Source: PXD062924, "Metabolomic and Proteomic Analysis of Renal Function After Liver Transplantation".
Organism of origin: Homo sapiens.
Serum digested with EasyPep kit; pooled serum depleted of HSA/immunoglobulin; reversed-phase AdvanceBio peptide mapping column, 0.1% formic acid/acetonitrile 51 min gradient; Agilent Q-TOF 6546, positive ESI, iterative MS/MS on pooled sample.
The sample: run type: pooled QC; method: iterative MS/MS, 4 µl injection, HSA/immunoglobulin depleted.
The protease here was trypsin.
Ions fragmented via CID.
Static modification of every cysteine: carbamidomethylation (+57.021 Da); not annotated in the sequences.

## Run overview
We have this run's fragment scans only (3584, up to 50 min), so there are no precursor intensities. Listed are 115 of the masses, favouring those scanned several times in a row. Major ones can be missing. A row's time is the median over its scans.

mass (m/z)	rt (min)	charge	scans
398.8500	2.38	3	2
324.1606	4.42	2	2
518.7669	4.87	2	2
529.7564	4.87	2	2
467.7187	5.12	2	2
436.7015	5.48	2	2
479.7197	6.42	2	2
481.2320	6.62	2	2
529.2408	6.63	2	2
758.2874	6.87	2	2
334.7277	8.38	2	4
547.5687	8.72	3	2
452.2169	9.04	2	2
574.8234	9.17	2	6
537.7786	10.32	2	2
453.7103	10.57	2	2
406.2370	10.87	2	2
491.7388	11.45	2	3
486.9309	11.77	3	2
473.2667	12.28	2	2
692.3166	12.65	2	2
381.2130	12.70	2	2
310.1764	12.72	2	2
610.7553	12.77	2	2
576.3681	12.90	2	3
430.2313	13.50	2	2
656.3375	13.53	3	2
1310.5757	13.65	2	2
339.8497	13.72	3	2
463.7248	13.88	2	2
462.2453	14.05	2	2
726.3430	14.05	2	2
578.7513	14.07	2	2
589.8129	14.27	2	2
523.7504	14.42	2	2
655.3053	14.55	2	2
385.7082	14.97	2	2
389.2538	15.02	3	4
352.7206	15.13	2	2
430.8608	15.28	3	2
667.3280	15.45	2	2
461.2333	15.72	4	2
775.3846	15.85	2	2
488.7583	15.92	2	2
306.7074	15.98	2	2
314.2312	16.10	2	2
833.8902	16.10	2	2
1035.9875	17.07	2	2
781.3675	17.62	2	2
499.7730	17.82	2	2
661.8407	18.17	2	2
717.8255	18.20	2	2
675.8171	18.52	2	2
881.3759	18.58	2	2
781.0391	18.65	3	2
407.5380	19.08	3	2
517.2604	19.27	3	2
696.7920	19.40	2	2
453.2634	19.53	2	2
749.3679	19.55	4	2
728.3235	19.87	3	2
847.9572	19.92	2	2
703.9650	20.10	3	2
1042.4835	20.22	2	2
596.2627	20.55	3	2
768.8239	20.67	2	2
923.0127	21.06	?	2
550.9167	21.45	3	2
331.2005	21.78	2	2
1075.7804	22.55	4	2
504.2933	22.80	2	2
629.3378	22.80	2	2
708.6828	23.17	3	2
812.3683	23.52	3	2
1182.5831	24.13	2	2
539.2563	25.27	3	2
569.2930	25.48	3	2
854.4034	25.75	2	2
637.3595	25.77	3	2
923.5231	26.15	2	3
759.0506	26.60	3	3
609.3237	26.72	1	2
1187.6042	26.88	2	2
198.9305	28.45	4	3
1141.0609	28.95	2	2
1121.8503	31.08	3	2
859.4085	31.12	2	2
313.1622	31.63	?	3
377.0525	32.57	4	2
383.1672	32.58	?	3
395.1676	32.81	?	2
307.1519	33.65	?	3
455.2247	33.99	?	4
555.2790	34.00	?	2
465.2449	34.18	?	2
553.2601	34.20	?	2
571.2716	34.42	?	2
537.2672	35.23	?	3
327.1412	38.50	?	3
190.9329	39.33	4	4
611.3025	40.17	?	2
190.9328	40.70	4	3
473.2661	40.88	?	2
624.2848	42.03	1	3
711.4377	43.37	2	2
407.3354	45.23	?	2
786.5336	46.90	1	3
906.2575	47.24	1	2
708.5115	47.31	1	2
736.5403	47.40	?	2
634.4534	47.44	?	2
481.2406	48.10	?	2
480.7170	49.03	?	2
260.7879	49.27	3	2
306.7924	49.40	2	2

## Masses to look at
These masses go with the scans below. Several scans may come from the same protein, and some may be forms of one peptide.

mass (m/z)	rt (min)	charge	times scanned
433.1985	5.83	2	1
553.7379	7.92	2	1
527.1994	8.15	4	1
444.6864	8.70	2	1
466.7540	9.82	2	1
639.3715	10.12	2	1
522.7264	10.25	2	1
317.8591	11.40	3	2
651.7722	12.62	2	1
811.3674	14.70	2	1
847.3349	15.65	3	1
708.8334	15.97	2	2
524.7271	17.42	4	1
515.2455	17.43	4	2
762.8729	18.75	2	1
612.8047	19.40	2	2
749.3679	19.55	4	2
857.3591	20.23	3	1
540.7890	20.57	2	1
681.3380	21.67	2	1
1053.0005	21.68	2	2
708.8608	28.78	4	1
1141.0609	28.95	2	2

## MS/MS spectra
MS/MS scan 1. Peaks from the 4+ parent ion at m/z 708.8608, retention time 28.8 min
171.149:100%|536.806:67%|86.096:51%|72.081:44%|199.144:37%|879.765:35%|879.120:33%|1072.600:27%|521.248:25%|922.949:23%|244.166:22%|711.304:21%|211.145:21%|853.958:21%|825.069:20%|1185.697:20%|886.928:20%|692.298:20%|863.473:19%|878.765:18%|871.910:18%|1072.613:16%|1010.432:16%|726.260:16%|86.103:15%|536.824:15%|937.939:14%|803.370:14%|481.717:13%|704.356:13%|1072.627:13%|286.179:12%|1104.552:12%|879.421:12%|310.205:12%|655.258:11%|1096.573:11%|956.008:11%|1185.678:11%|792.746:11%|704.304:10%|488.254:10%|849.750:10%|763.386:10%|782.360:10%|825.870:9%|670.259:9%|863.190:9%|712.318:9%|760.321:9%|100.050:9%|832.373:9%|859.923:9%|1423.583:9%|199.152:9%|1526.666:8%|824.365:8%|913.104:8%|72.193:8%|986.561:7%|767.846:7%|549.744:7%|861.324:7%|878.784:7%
Peak identities:
m/z 244.17: y2
m/z 763.39: y6
m/z 1072.60: y9
m/z 536.81: y9^2
m/z 1185.70: y10
m/z 956.01: y16^2
m/z 849.75: y21^3
m/z 878.77: y22^3
m/z 199.14: b2
m/z 286.18: b3
m/z 767.85: b13^2
m/z 824.37: b14^2
m/z 871.91: b15-H2O^2
m/z 171.15: a2
m/z 704.36: prec-H2O^4
m/z 211.15: PL internal
m/z 72.08: imm V
m/z 86.10: imm L/I
Proposed peptides:
* VVSMDENFHPLNELIPLVYIQDPK plus a sodium ion in place of a proton (+21.982 Da), site not determined (confidence 40%)
Source protein: Alpha-2-macroglobulin (A2M, P01023), if the peptide is right

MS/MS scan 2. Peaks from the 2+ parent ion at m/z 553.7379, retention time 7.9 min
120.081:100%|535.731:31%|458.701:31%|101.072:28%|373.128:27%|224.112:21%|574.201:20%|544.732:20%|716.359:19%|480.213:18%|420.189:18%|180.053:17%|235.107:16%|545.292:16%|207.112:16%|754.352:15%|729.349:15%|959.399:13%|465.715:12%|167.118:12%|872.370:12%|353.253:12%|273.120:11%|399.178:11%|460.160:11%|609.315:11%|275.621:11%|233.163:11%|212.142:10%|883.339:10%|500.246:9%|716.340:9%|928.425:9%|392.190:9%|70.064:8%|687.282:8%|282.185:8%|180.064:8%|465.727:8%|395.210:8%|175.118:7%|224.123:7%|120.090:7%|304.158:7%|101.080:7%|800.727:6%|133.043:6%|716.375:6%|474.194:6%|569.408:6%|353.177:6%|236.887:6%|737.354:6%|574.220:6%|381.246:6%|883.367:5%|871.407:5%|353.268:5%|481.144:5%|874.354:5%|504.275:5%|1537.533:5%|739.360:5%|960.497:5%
Peak identities:
m/z 373.13: y3
m/z 460.16: y4
m/z 574.20: y5
m/z 687.28: y6
m/z 872.37: y8
m/z 959.40: y9
m/z 235.11: b2
m/z 420.19: b4
m/z 871.41: b8
m/z 928.43: b9
m/z 399.18: y7-H2O^2
m/z 716.34: b7-H2O
m/z 207.11: a2
m/z 392.19: a4
m/z 544.73: prec-H2O^2
m/z 273.12: SGQ internal
m/z 120.08: imm F
m/z 133.04: imm C(cam)
Proposed peptides:
* FSGQLNSHGC (confidence 99%)
Source protein: Alpha-2-macroglobulin (A2M, P01023)

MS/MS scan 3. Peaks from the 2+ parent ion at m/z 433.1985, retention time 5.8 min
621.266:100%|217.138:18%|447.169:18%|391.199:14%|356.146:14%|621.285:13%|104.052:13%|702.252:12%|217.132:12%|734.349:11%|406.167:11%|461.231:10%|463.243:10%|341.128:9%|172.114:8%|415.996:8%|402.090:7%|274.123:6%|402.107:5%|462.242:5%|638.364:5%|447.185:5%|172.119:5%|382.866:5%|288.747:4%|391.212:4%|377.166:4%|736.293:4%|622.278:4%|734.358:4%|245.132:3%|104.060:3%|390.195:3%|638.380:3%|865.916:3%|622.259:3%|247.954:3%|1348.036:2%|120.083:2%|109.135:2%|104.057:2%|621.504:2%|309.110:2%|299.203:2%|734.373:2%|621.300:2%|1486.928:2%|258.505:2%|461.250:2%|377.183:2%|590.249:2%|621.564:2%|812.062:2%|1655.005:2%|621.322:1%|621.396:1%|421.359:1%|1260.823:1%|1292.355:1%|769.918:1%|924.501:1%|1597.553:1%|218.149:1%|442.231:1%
Peak identities:
m/z 390.20: y4
m/z 461.23: y5
m/z 621.27: y6
m/z 734.35: y7
m/z 245.13: b2
m/z 590.25: b6
m/z 217.14: a2
m/z 377.17: a3
m/z 104.05: imm M
Proposed peptides:
* MICAGGEK (confidence 95%)
Source protein: Complement C1s subcomponent (C1S, P09871)

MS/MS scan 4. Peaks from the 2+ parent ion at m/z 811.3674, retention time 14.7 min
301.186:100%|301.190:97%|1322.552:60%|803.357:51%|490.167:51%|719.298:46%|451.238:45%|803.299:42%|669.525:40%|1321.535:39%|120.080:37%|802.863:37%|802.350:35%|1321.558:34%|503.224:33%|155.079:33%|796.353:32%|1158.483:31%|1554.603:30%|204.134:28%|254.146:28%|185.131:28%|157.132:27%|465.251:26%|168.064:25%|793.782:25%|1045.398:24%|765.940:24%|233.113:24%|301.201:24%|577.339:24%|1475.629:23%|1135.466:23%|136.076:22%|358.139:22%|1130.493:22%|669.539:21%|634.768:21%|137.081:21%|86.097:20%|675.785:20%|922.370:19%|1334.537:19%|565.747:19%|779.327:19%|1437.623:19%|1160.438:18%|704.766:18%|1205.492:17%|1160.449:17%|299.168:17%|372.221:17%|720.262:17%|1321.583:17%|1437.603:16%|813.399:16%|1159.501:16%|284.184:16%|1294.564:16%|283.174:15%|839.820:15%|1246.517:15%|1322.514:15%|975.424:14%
Peak identities:
m/z 204.13: y2
m/z 301.19: y3
m/z 577.34: y5
m/z 675.79: y11^2
m/z 1437.60: y12
m/z 719.30: y12^2
m/z 185.13: b2
m/z 1045.40: b9
m/z 1158.48: b10
m/z 1321.56: b11
m/z 1475.63: b13
m/z 283.17: y3-H2O
m/z 254.15: b3-H2O
m/z 157.13: a2
m/z 1130.49: a10
m/z 802.35: prec-H2O^2
m/z 802.86: prec-NH3^2
m/z 490.17: SQNC internal
m/z 86.10: imm L/I
m/z 120.08: imm F
m/z 136.08: imm Y
m/z 803.36: prec-NH3^2+i
Proposed peptides:
* IASFSQNCDIYPGK with a sodium ion in place of a proton (+21.982 Da); the site is not settled (confidence 90%)
Source protein: Kininogen-1 (KNG1, P01042)

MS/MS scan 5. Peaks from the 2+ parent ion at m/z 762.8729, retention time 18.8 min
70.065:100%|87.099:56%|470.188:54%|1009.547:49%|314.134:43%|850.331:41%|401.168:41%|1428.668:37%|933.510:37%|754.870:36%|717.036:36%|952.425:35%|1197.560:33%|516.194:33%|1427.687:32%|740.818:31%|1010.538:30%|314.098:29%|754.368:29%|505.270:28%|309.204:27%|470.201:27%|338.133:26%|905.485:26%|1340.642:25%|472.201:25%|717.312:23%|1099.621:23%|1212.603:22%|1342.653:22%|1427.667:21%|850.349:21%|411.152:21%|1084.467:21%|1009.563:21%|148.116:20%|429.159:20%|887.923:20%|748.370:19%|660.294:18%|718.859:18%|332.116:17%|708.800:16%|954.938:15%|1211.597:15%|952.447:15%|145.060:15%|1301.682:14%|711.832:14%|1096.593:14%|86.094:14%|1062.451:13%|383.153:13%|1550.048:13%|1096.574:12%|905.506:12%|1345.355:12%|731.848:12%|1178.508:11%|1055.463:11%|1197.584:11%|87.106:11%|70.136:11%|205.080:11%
Peak identities:
m/z 1009.55: y9
m/z 505.27: y9^2
m/z 1096.57: y10
m/z 1211.60: y11
m/z 1340.64: y12
m/z 1427.69: y13
m/z 314.13: b3
m/z 429.16: b4
m/z 516.19: b5
m/z 952.43: b9
m/z 411.15: b4-H2O
m/z 401.17: a4
m/z 754.37: prec-NH3^2
m/z 70.07: imm P
m/z 86.09: imm L/I
m/z 754.87: prec-NH3^2+i
m/z 1212.60: y11+i
Proposed peptides:
* PSEDSPPLEMLGPR (confidence 70%)
Source protein: Inter-alpha-trypsin inhibitor heavy chain H1 (ITIH1, P19827), if the peptide is right

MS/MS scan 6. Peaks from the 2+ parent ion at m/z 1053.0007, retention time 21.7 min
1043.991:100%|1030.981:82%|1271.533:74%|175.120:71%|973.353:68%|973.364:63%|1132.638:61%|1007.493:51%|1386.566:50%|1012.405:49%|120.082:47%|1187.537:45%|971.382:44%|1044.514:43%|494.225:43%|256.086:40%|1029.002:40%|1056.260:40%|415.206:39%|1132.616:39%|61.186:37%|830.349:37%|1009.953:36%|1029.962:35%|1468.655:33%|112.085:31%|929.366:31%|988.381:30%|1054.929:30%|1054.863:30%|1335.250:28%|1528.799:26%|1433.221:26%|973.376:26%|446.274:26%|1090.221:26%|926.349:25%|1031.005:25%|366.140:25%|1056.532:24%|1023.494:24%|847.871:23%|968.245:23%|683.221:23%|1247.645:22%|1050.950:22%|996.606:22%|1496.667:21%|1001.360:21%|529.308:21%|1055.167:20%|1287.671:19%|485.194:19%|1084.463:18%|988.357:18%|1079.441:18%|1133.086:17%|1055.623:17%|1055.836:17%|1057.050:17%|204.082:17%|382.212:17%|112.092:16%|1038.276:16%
Peak identities:
m/z 175.12: y1
m/z 446.27: y4
m/z 1132.64: y12
m/z 1247.65: y13
m/z 973.36: b9
m/z 1271.53: b13
m/z 529.31: y5-H2O
m/z 1043.99: prec-H2O^2
m/z 120.08: imm F
Proposed peptides:
* AGAFCLSEDAGLGISSTASLR with a sodium ion in place of a proton (+21.982 Da); the site is not settled (confidence 35%)
Source protein: Alpha-2-macroglobulin (A2M, P01023) (or a close relative), if the peptide is right

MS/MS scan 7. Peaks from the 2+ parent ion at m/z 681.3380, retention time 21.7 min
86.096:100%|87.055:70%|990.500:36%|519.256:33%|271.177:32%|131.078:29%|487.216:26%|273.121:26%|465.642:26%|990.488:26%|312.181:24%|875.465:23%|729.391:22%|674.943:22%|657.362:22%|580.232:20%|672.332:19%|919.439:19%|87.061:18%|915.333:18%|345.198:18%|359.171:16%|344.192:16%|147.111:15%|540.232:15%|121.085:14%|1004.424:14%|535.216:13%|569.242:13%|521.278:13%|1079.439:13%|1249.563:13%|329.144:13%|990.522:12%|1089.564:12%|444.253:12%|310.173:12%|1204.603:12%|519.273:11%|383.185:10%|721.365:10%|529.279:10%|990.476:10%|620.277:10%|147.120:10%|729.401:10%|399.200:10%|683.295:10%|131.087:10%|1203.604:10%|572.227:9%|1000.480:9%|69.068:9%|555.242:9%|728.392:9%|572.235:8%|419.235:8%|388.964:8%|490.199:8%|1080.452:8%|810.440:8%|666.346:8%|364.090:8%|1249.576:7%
Peak identities:
m/z 147.11: y1
m/z 310.17: y2
m/z 657.36: y5
m/z 728.39: y6
m/z 875.47: y7
m/z 990.49: y8
m/z 1089.56: y9
m/z 1203.60: y10
m/z 273.12: b3
m/z 487.22: b5
m/z 672.33: prec-H2O^2
m/z 329.14: NVD internal
m/z 86.10: imm L/I
m/z 87.06: imm N
m/z 1204.60: y10+i
Proposed peptides:
* SANVDFAFSLYK (confidence 99%)
Source protein: Alpha-1-antichymotrypsin (SERPINA3, P01011) (or a close relative)

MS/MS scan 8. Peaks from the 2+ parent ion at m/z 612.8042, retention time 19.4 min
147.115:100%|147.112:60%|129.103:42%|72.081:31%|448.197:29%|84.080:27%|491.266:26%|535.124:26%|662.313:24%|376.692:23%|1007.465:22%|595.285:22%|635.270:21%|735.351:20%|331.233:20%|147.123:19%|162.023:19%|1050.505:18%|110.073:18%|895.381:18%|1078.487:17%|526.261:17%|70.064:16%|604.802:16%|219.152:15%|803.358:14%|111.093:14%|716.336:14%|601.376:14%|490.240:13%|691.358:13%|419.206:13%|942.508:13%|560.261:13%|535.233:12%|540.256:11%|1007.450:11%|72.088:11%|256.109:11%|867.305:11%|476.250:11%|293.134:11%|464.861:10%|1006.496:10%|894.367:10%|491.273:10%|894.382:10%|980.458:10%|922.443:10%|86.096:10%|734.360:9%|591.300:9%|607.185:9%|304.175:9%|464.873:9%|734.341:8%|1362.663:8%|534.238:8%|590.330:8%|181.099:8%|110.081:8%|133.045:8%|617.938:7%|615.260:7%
Peak identities:
m/z 147.11: y1
m/z 331.23: y3
m/z 491.27: y4
m/z 590.33: y5
m/z 304.18: b2
m/z 419.21: b3
m/z 534.24: b4
m/z 635.27: b5
m/z 734.34: b6
m/z 894.38: b7
m/z 1007.47: b8
m/z 1078.49: b9
m/z 129.10: y1-H2O
m/z 716.34: b6-H2O
m/z 1050.51: a9
m/z 72.08: imm V
m/z 84.08: imm K-NH3
m/z 86.10: imm L/I
Proposed peptides:
* FRDDTVCLAK (confidence 99%)
Source protein: Serotransferrin (TF, P02787)

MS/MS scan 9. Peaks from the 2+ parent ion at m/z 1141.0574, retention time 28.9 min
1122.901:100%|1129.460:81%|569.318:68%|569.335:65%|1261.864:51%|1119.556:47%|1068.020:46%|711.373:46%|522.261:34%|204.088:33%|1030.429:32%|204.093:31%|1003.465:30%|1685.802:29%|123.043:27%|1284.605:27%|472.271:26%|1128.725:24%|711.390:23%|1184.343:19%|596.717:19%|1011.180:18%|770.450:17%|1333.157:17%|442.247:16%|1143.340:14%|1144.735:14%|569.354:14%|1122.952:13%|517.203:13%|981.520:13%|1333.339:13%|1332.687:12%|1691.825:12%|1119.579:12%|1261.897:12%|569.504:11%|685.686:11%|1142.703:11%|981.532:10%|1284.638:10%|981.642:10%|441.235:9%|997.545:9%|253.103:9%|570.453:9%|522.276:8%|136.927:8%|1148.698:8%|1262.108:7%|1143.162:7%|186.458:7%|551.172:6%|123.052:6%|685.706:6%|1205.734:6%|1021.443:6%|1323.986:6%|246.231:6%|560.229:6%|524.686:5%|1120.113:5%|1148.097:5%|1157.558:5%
Peak identities: no assignments
Proposed peptides: unidentified

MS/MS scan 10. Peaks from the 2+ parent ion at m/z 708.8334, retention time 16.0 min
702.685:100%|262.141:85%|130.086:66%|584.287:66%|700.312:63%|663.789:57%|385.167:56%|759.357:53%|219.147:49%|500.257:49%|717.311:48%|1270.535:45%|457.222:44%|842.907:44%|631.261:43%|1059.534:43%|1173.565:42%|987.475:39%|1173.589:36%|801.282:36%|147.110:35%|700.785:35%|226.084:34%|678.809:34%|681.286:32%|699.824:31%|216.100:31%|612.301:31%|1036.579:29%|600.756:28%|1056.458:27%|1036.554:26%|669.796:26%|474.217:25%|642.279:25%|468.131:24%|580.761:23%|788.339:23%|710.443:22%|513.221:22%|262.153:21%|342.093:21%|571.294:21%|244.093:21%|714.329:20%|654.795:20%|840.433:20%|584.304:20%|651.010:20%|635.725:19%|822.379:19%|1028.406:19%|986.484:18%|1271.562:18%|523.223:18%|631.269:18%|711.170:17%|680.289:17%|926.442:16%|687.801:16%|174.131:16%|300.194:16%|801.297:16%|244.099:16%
Peak identities:
m/z 147.11: y1
m/z 262.14: y2
m/z 1036.58: y9
m/z 1173.57: y10
m/z 244.09: b2
m/z 468.13: b4
m/z 680.29: b6
m/z 1270.54: b11
m/z 130.09: y1-NH3
m/z 474.22: y4-NH3
m/z 226.08: b2-H2O
m/z 216.10: a2
m/z 699.82: prec-H2O^2
m/z 700.31: prec-NH3^2
Proposed peptides:
* NEDSLVFVQTDK with a sodium ion in place of a proton (+21.982 Da) (unlocalised) (confidence 90%)
Source protein: Alpha-2-macroglobulin (A2M, P01023)

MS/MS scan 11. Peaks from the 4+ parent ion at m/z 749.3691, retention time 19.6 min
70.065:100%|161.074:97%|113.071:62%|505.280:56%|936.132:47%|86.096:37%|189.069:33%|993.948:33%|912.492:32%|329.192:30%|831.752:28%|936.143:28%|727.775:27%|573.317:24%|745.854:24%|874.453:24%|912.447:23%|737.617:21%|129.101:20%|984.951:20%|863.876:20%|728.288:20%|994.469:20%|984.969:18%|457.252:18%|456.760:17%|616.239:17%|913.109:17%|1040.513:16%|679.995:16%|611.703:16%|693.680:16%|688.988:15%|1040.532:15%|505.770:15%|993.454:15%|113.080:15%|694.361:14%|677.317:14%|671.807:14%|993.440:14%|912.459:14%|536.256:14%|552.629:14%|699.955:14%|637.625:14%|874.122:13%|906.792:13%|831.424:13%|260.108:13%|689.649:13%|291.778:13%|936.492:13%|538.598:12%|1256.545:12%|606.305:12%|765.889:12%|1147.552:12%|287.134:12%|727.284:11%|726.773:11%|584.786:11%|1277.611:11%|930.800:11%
Peak identities:
m/z 329.19: y3
m/z 573.32: y5
m/z 912.49: y8
m/z 456.76: y8^2
m/z 505.28: y9^2
m/z 606.31: y11^2
m/z 693.68: y19^3
m/z 831.42: y23^3
m/z 874.12: y24^3
m/z 912.46: y25^3
m/z 936.13: y26^3
m/z 189.07: b2
m/z 260.11: b3
m/z 671.81: b13^2
m/z 993.45: b19^2
m/z 984.95: b19-NH3^2
m/z 161.07: a2
m/z 70.07: imm P
m/z 86.10: imm L/I
m/z 831.75: y23^3+i
m/z 874.45: y24^3+i
m/z 993.95: b19^2+i
Proposed peptides:
* GMADQDGLKPTIDKPSEDSPPLEMLGPR (confidence 90%)
Source protein: Inter-alpha-trypsin inhibitor heavy chain H1 (ITIH1, P19827)

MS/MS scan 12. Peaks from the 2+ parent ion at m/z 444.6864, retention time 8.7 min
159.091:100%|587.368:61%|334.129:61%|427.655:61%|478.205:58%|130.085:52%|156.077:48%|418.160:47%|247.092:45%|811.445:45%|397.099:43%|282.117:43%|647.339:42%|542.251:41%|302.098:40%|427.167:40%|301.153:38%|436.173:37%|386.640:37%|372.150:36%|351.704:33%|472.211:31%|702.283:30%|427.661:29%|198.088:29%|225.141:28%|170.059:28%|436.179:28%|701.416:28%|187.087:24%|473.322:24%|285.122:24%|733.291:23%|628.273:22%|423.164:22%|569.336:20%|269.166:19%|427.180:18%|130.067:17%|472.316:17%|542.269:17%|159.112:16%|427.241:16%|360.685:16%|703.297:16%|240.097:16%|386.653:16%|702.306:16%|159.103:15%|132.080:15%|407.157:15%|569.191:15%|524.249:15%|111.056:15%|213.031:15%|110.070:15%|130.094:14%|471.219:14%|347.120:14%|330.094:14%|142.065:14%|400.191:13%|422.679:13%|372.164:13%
Peak identities:
m/z 156.08: y1
m/z 285.12: y2
m/z 372.15: y3
m/z 471.22: y4
m/z 542.25: y5
m/z 702.28: y6
m/z 347.12: b2
m/z 418.16: b3
m/z 733.29: b6
m/z 524.25: y5-H2O
m/z 436.17: prec-NH3^2
m/z 110.07: imm H
m/z 159.09: imm W
Proposed peptides:
* WCAVSEH (confidence 99%)
Source protein: Serotransferrin (TF, P02787)

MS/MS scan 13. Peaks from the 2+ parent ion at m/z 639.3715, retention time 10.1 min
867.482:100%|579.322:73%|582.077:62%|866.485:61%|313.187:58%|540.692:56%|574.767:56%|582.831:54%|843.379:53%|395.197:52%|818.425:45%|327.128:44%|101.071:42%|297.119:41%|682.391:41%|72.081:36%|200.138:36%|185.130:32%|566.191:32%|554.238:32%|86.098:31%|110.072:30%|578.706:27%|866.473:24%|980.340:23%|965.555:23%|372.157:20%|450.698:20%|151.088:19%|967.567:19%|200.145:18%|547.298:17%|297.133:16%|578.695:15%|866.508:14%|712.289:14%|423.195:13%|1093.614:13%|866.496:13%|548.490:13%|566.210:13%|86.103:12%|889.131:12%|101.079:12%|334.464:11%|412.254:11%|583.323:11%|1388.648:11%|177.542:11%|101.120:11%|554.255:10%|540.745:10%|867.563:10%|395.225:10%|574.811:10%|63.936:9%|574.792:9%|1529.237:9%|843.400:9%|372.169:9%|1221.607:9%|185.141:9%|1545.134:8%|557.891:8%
Peak identities:
m/z 682.39: y6
m/z 866.49: y8
m/z 965.56: y9
m/z 1093.61: y10
m/z 582.83: y11^2
m/z 185.13: b2
m/z 313.19: b3
m/z 412.25: b4
m/z 395.23: b4-NH3
m/z 579.32: b6-NH3
m/z 72.08: imm V
m/z 86.10: imm L/I
m/z 101.07: imm Q
m/z 110.07: imm H
Proposed peptides:
* LAQVPSHTVVAR (confidence 70%)
Source protein: Serotransferrin (TF, P02787), if the peptide is right

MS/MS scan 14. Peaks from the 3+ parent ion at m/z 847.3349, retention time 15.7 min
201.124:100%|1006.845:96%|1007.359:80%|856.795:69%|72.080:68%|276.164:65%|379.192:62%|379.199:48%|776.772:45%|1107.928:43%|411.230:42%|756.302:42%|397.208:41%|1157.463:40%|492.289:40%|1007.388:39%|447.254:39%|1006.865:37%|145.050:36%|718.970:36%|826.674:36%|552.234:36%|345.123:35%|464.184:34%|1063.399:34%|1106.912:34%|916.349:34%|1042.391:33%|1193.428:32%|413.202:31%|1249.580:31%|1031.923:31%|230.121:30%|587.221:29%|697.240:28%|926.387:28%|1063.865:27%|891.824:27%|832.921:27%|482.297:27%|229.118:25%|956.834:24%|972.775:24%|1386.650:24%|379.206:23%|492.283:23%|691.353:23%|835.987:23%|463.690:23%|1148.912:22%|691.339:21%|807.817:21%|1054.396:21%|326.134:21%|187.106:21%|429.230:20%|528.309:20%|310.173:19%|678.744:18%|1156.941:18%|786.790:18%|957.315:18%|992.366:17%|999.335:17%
Peak identities:
m/z 276.16: y2
m/z 463.69: y7^2
m/z 1006.87: y17^2
m/z 1063.40: y18^2
m/z 1106.91: y19^2
m/z 229.12: b2
m/z 528.31: b5
m/z 1054.40: y18-H2O^2
m/z 310.17: b3-H2O
m/z 397.21: b4-H2O
m/z 201.12: a2
m/z 72.08: imm V
m/z 1007.36: y17^2+i
Proposed peptides:
* EVVSLTEACCAEGADPDCYDTR with a sodium ion in place of a proton (+21.982 Da) (unlocalised) (confidence 40%)
Source protein: Vitamin D-binding protein (GC, P02774), if the peptide is right

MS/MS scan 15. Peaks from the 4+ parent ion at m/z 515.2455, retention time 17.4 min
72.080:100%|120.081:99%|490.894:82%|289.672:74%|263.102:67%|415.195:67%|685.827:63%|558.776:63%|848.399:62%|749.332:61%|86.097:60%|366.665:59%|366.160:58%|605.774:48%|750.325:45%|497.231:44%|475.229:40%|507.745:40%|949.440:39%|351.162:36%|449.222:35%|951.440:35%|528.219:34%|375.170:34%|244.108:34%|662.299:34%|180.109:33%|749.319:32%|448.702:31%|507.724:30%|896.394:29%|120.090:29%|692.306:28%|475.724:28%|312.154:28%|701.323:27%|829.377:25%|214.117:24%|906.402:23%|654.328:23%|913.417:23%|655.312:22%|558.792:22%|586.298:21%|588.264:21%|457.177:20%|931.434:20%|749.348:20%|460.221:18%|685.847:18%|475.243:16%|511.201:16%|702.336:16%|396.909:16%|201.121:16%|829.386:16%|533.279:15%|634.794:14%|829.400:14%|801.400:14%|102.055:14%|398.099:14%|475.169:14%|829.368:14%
Peak identities:
m/z 692.31: y6
m/z 749.33: y7
m/z 375.17: y7^2
m/z 896.39: y8
m/z 448.70: y8^2
m/z 605.77: y11^2
m/z 701.32: b6
m/z 351.16: b6^2
m/z 848.40: b7
m/z 949.44: b8
m/z 475.23: b8^2
m/z 655.31: b11^2
m/z 201.12: y2-NH3
m/z 366.16: y7-H2O^2
m/z 931.43: b8-H2O
m/z 475.17: DTEE internal
m/z 72.08: imm V
m/z 86.10: imm L/I
m/z 102.06: imm E
m/z 120.08: imm F
Proposed peptides:
* LYHSEAFTVNFGDTEEAK (confidence 90%)
Source protein: Alpha-1-antitrypsin (SERPINA1, P01009)

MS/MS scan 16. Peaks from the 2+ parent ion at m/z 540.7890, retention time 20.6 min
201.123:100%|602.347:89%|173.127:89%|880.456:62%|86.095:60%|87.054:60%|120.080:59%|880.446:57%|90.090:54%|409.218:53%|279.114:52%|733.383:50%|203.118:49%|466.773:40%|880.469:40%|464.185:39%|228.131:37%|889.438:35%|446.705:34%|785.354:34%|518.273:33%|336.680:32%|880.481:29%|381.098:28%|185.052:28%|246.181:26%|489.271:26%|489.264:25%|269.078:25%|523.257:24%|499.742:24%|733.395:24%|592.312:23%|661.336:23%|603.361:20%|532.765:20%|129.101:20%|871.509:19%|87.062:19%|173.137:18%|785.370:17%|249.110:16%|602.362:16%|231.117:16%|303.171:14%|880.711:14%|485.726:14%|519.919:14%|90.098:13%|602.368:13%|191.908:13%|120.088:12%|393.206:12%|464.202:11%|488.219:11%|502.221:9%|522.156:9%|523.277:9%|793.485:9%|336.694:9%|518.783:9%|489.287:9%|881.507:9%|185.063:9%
Peak identities:
m/z 246.18: y2
m/z 489.26: y4
m/z 602.35: y5
m/z 733.40: y6
m/z 880.46: y7
m/z 201.12: b2
m/z 592.31: b5
m/z 129.10: y1-H2O
m/z 173.13: a2
m/z 86.10: imm L/I
m/z 87.05: imm N
m/z 120.08: imm F
Proposed peptides:
* SLFMLNEVK (confidence 99%)
Source protein: Kininogen-1 (KNG1, P01042)

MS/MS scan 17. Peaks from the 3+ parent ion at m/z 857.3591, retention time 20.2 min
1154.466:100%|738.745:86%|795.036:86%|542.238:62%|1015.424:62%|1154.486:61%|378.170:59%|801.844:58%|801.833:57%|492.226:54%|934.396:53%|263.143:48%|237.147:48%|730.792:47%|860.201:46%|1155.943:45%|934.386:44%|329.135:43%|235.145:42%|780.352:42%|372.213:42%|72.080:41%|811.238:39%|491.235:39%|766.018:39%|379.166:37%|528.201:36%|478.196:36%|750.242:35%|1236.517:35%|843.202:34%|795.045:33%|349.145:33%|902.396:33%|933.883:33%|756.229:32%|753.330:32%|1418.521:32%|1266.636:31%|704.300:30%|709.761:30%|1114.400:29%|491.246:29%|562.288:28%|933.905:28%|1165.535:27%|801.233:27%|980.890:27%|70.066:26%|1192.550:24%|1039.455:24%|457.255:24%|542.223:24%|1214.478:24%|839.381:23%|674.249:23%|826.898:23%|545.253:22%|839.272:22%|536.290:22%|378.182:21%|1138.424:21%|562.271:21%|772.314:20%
Peak identities:
m/z 491.24: y4
m/z 562.27: y5
m/z 839.38: y7
m/z 1039.46: y9
m/z 933.91: y16^2
m/z 1015.42: y17^2
m/z 1154.47: y19^2
m/z 263.14: b2
m/z 378.17: b3
m/z 704.30: b5
m/z 934.39: b7
m/z 1418.52: b11
m/z 545.25: y5-NH3
m/z 235.15: a2
m/z 478.20: AEYN internal
m/z 70.07: imm P
m/z 72.08: imm V
Proposed peptides:
* VYDYYETDEFAIAEYNAPCSK and a sodium ion in place of a proton (+21.982 Da), position not fixed by the fragments (confidence 90%)
Source protein: Alpha-2-macroglobulin (A2M, P01023)

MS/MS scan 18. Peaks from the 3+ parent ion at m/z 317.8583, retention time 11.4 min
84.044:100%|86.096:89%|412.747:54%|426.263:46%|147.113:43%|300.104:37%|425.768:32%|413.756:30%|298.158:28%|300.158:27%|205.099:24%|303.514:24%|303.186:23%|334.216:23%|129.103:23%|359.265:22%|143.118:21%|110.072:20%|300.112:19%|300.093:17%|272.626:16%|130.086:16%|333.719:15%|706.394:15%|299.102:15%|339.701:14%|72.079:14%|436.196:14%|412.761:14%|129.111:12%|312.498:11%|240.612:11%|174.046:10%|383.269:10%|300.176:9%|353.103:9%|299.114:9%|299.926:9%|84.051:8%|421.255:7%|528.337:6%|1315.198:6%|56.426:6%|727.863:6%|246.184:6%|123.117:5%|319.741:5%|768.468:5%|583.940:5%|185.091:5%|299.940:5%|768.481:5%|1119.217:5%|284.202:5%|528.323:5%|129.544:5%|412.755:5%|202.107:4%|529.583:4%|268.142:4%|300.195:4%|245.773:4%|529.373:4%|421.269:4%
Peak identities:
m/z 147.11: y1
m/z 246.18: y2
m/z 359.27: y3
m/z 529.37: y5
m/z 333.72: y6^2
m/z 412.76: y8^2
m/z 185.09: b2
m/z 240.61: b5^2
m/z 706.39: b7
m/z 129.10: y1-H2O
m/z 130.09: y1-NH3
m/z 421.26: HGLL internal
m/z 72.08: imm V
m/z 86.10: imm L/I
m/z 110.07: imm H
Proposed peptides:
* (+26.02)-TGTHGLLVK (confidence 80%)
Source protein: Alpha-2-macroglobulin (A2M, P01023), if the peptide is right

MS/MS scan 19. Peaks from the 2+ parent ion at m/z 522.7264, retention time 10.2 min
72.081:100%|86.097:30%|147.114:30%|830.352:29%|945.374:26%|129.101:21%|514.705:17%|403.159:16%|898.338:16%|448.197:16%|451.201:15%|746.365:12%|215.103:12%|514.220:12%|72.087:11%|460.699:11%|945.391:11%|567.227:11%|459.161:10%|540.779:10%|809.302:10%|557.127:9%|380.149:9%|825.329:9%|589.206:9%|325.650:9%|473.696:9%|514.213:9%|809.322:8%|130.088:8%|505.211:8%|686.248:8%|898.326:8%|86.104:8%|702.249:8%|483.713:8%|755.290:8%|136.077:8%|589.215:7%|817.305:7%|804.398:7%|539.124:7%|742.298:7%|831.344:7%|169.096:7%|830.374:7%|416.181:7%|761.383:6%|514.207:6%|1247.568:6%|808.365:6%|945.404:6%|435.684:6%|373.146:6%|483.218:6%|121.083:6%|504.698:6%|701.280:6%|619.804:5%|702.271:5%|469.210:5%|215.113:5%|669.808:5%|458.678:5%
Peak identities:
m/z 147.11: y1
m/z 589.21: y4
m/z 830.35: y7
m/z 945.37: y8
m/z 215.10: b2
m/z 898.34: b8
m/z 129.10: y1-H2O
m/z 130.09: y1-NH3
m/z 514.21: prec-NH3^2
m/z 72.08: imm V
m/z 86.10: imm L/I
Proposed peptides:
* VDGALCMEK and a sodium ion in place of a proton (+21.982 Da), position not fixed by the fragments (confidence 90%)
Source protein: Hemopexin (HPX, P02790)

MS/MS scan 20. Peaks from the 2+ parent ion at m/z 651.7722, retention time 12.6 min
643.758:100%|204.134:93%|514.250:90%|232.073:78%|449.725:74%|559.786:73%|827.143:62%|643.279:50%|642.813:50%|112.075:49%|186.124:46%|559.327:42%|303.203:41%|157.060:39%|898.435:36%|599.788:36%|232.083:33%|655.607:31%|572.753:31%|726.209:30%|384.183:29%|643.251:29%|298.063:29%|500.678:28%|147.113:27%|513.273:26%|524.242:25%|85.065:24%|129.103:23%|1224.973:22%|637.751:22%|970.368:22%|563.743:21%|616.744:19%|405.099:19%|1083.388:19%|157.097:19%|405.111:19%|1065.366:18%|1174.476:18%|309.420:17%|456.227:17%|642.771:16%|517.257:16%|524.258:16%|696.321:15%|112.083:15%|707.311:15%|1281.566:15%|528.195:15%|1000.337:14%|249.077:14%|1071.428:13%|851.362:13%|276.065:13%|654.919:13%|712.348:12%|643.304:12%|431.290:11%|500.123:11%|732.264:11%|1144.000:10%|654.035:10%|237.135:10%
Peak identities: no assignments
Proposed peptides: unknown

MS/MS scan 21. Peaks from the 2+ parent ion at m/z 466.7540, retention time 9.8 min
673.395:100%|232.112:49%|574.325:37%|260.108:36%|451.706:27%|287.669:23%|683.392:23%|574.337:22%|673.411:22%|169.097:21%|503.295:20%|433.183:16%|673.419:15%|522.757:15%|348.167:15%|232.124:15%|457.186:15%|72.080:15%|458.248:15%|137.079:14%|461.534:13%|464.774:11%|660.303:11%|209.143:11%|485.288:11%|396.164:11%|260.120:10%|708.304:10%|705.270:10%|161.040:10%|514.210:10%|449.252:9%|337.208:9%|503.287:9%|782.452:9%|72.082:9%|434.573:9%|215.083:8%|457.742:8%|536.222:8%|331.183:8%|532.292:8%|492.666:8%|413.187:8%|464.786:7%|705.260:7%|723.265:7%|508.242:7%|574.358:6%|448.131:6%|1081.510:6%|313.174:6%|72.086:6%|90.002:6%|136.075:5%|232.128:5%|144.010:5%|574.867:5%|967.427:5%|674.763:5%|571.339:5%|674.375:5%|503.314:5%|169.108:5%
Peak identities: no assignments
Proposed peptides: unassigned

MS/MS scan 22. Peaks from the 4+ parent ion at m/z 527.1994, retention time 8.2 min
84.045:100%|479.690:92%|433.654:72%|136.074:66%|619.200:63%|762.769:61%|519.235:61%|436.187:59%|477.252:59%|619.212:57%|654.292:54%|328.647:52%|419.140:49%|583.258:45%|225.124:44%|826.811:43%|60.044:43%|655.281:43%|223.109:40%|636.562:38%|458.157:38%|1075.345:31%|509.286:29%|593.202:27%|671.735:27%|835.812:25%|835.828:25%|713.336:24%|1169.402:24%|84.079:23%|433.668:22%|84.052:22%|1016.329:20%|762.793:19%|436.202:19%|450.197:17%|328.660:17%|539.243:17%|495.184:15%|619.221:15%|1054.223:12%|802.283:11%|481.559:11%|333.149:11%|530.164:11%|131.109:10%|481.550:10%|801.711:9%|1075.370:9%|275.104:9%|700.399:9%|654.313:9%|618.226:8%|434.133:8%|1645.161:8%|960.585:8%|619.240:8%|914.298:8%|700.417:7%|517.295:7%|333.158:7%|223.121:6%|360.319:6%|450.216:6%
Peak identities:
m/z 436.19: y3
m/z 583.26: y4
m/z 654.29: y5
m/z 619.24: y16^3
m/z 619.21: b11^2
m/z 835.81: b15^2
m/z 826.81: b15-H2O^2
m/z 223.11: a2
m/z 60.04: imm S
m/z 84.05: imm E-H2O
m/z 136.07: imm Y
Proposed peptides:
* YSDASDCHGEDSQAFCEK (confidence 90%)
Source protein: Alpha-2-macroglobulin (A2M, P01023)

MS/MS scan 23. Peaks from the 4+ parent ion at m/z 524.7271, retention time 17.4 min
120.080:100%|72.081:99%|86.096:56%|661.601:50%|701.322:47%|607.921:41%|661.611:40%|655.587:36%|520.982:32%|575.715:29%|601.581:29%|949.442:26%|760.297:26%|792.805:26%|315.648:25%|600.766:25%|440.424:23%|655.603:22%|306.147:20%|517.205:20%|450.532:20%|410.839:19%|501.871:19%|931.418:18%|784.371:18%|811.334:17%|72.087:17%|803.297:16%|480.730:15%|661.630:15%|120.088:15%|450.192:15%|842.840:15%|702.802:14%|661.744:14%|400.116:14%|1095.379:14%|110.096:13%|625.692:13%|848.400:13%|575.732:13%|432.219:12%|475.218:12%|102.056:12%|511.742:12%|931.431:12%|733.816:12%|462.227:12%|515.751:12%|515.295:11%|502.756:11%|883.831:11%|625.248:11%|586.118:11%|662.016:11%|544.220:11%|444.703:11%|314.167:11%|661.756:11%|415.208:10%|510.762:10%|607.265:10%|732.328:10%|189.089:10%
Peak identities: no assignments
Proposed peptides: not identified

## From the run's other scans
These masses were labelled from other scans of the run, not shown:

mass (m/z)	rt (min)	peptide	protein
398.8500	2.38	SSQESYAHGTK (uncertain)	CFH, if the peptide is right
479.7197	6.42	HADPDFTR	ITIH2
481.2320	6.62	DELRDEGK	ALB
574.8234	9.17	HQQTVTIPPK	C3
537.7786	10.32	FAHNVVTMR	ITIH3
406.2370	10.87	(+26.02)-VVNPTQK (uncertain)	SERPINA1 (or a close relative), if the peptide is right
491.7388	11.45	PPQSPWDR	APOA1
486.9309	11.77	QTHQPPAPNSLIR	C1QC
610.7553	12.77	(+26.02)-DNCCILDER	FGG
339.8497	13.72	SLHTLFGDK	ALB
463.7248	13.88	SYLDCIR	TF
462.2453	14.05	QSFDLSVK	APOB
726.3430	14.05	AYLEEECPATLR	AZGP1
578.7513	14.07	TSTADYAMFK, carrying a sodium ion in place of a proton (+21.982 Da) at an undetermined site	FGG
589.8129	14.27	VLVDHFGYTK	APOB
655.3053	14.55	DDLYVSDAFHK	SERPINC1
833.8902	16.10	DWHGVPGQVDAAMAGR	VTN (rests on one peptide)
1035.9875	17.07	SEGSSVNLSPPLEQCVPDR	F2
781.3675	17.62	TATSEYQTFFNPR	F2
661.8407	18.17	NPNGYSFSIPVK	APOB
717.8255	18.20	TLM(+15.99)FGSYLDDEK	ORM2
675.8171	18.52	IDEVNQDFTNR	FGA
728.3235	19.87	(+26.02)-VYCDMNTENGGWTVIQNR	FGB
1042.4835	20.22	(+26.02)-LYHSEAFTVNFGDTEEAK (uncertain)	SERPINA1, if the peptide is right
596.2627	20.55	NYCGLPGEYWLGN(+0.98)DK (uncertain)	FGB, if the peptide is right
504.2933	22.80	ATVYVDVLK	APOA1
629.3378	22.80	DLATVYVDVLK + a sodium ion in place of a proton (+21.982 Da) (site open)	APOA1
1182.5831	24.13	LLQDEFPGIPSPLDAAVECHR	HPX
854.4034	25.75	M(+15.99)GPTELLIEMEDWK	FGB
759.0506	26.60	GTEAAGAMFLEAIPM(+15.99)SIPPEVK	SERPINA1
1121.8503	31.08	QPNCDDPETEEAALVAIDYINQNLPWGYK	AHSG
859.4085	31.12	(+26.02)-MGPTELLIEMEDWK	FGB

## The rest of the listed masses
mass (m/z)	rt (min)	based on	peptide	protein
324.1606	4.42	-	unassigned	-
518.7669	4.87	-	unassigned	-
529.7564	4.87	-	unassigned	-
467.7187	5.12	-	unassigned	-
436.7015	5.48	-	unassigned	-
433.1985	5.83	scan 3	MICAGGEK	C1S
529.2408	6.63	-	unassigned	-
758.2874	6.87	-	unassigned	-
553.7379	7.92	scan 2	FSGQLNSHGC	A2M
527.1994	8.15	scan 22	YSDASDCHGEDSQAFCEK	A2M
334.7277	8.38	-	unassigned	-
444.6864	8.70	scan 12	WCAVSEH	TF
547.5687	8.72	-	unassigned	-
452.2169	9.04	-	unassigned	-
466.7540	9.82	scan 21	unassigned	-
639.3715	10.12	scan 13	LAQVPSHTVVAR (uncertain)	TF, if the peptide is right
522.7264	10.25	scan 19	VDGALCMEK with a sodium ion in place of a proton (+21.982 Da); the site is not settled	HPX
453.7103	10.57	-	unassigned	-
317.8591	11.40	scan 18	(+26.02)-TGTHGLLVK (uncertain)	A2M, if the peptide is right
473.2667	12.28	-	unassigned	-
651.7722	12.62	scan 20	unassigned	-
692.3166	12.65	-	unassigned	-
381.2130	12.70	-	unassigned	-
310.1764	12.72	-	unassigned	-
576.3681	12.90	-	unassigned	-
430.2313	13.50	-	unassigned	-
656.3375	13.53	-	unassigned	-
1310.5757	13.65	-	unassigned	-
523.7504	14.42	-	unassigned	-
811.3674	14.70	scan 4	IASFSQNCDIYPGK and a sodium ion in place of a proton (+21.982 Da), position not fixed by the fragments	KNG1
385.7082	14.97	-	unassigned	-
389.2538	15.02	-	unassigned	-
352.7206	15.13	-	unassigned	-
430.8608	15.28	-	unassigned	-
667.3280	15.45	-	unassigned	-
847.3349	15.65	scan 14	EVVSLTEACCAEGADPDCYDTR with a sodium ion in place of a proton (+21.982 Da); the site is not settled (only a guess)	GC, if the peptide is right
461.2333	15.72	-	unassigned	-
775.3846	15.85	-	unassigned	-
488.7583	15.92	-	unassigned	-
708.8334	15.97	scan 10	NEDSLVFVQTDK and a sodium ion in place of a proton (+21.982 Da), position not fixed by the fragments	A2M
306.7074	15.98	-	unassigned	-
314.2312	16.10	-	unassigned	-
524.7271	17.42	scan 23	unassigned	-
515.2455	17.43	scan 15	LYHSEAFTVNFGDTEEAK	SERPINA1
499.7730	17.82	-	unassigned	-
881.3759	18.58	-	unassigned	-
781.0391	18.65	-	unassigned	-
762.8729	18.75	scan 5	PSEDSPPLEMLGPR (uncertain)	ITIH1, if the peptide is right
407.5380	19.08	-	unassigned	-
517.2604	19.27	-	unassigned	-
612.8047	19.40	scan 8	FRDDTVCLAK	TF
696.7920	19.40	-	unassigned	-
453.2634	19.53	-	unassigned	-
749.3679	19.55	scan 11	GMADQDGLKPTIDKPSEDSPPLEMLGPR	ITIH1
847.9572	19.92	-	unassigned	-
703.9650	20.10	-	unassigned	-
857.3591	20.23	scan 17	VYDYYETDEFAIAEYNAPCSK and a sodium ion in place of a proton (+21.982 Da), position not fixed by the fragments	A2M
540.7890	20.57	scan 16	SLFMLNEVK	KNG1
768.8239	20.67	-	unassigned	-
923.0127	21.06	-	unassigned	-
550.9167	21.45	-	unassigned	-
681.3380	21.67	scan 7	SANVDFAFSLYK	SERPINA3 (or a close relative)
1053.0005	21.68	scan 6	AGAFCLSEDAGLGISSTASLR with a sodium ion in place of a proton (+21.982 Da); the site is not settled (only a guess)	A2M (or a close relative), if the peptide is right
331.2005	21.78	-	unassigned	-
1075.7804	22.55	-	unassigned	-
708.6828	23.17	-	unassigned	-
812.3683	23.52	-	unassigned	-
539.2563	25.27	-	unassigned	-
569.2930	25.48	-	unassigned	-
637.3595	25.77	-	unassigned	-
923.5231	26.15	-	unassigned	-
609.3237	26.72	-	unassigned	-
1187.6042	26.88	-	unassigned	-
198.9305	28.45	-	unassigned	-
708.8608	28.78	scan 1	VVSMDENFHPLNELIPLVYIQDPK with a sodium ion in place of a proton (+21.982 Da); the site is not settled (only a guess)	A2M, if the peptide is right
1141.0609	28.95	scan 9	unassigned	-
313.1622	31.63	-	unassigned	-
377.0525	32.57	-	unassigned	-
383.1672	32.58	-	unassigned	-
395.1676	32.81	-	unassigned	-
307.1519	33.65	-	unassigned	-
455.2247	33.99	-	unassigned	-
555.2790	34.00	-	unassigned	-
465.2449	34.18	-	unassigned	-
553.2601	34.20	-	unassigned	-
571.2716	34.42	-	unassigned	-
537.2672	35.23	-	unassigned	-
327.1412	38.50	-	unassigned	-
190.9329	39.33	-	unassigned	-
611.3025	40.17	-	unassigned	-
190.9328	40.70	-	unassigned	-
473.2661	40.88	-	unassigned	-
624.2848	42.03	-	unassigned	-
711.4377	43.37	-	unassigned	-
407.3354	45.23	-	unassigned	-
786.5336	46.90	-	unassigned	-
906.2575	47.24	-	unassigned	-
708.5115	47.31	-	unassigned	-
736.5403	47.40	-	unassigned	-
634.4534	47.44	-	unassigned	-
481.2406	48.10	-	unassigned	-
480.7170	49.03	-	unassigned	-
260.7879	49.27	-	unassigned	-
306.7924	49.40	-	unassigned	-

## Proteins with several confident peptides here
- Scans 2, 10, 17 and 22: 4 peptides of Alpha-2-macroglobulin (A2M, P01023). These scans cover residues 124-135, 272-299 and 1449-1469 of its 1474 residues. Scans 1, 6 and 18 may belong here too.
- Scans 4 and 16: 2 peptides of Kininogen-1 (KNG1, P01042). These scans cover residues 175-183 and 241-254 of its 644 residues.
- Scans 8 and 12: 2 peptides of Serotransferrin (TF, P02787). These scans cover residues 27-33 and 650-659 of its 698 residues. Scan 13 may belong here too.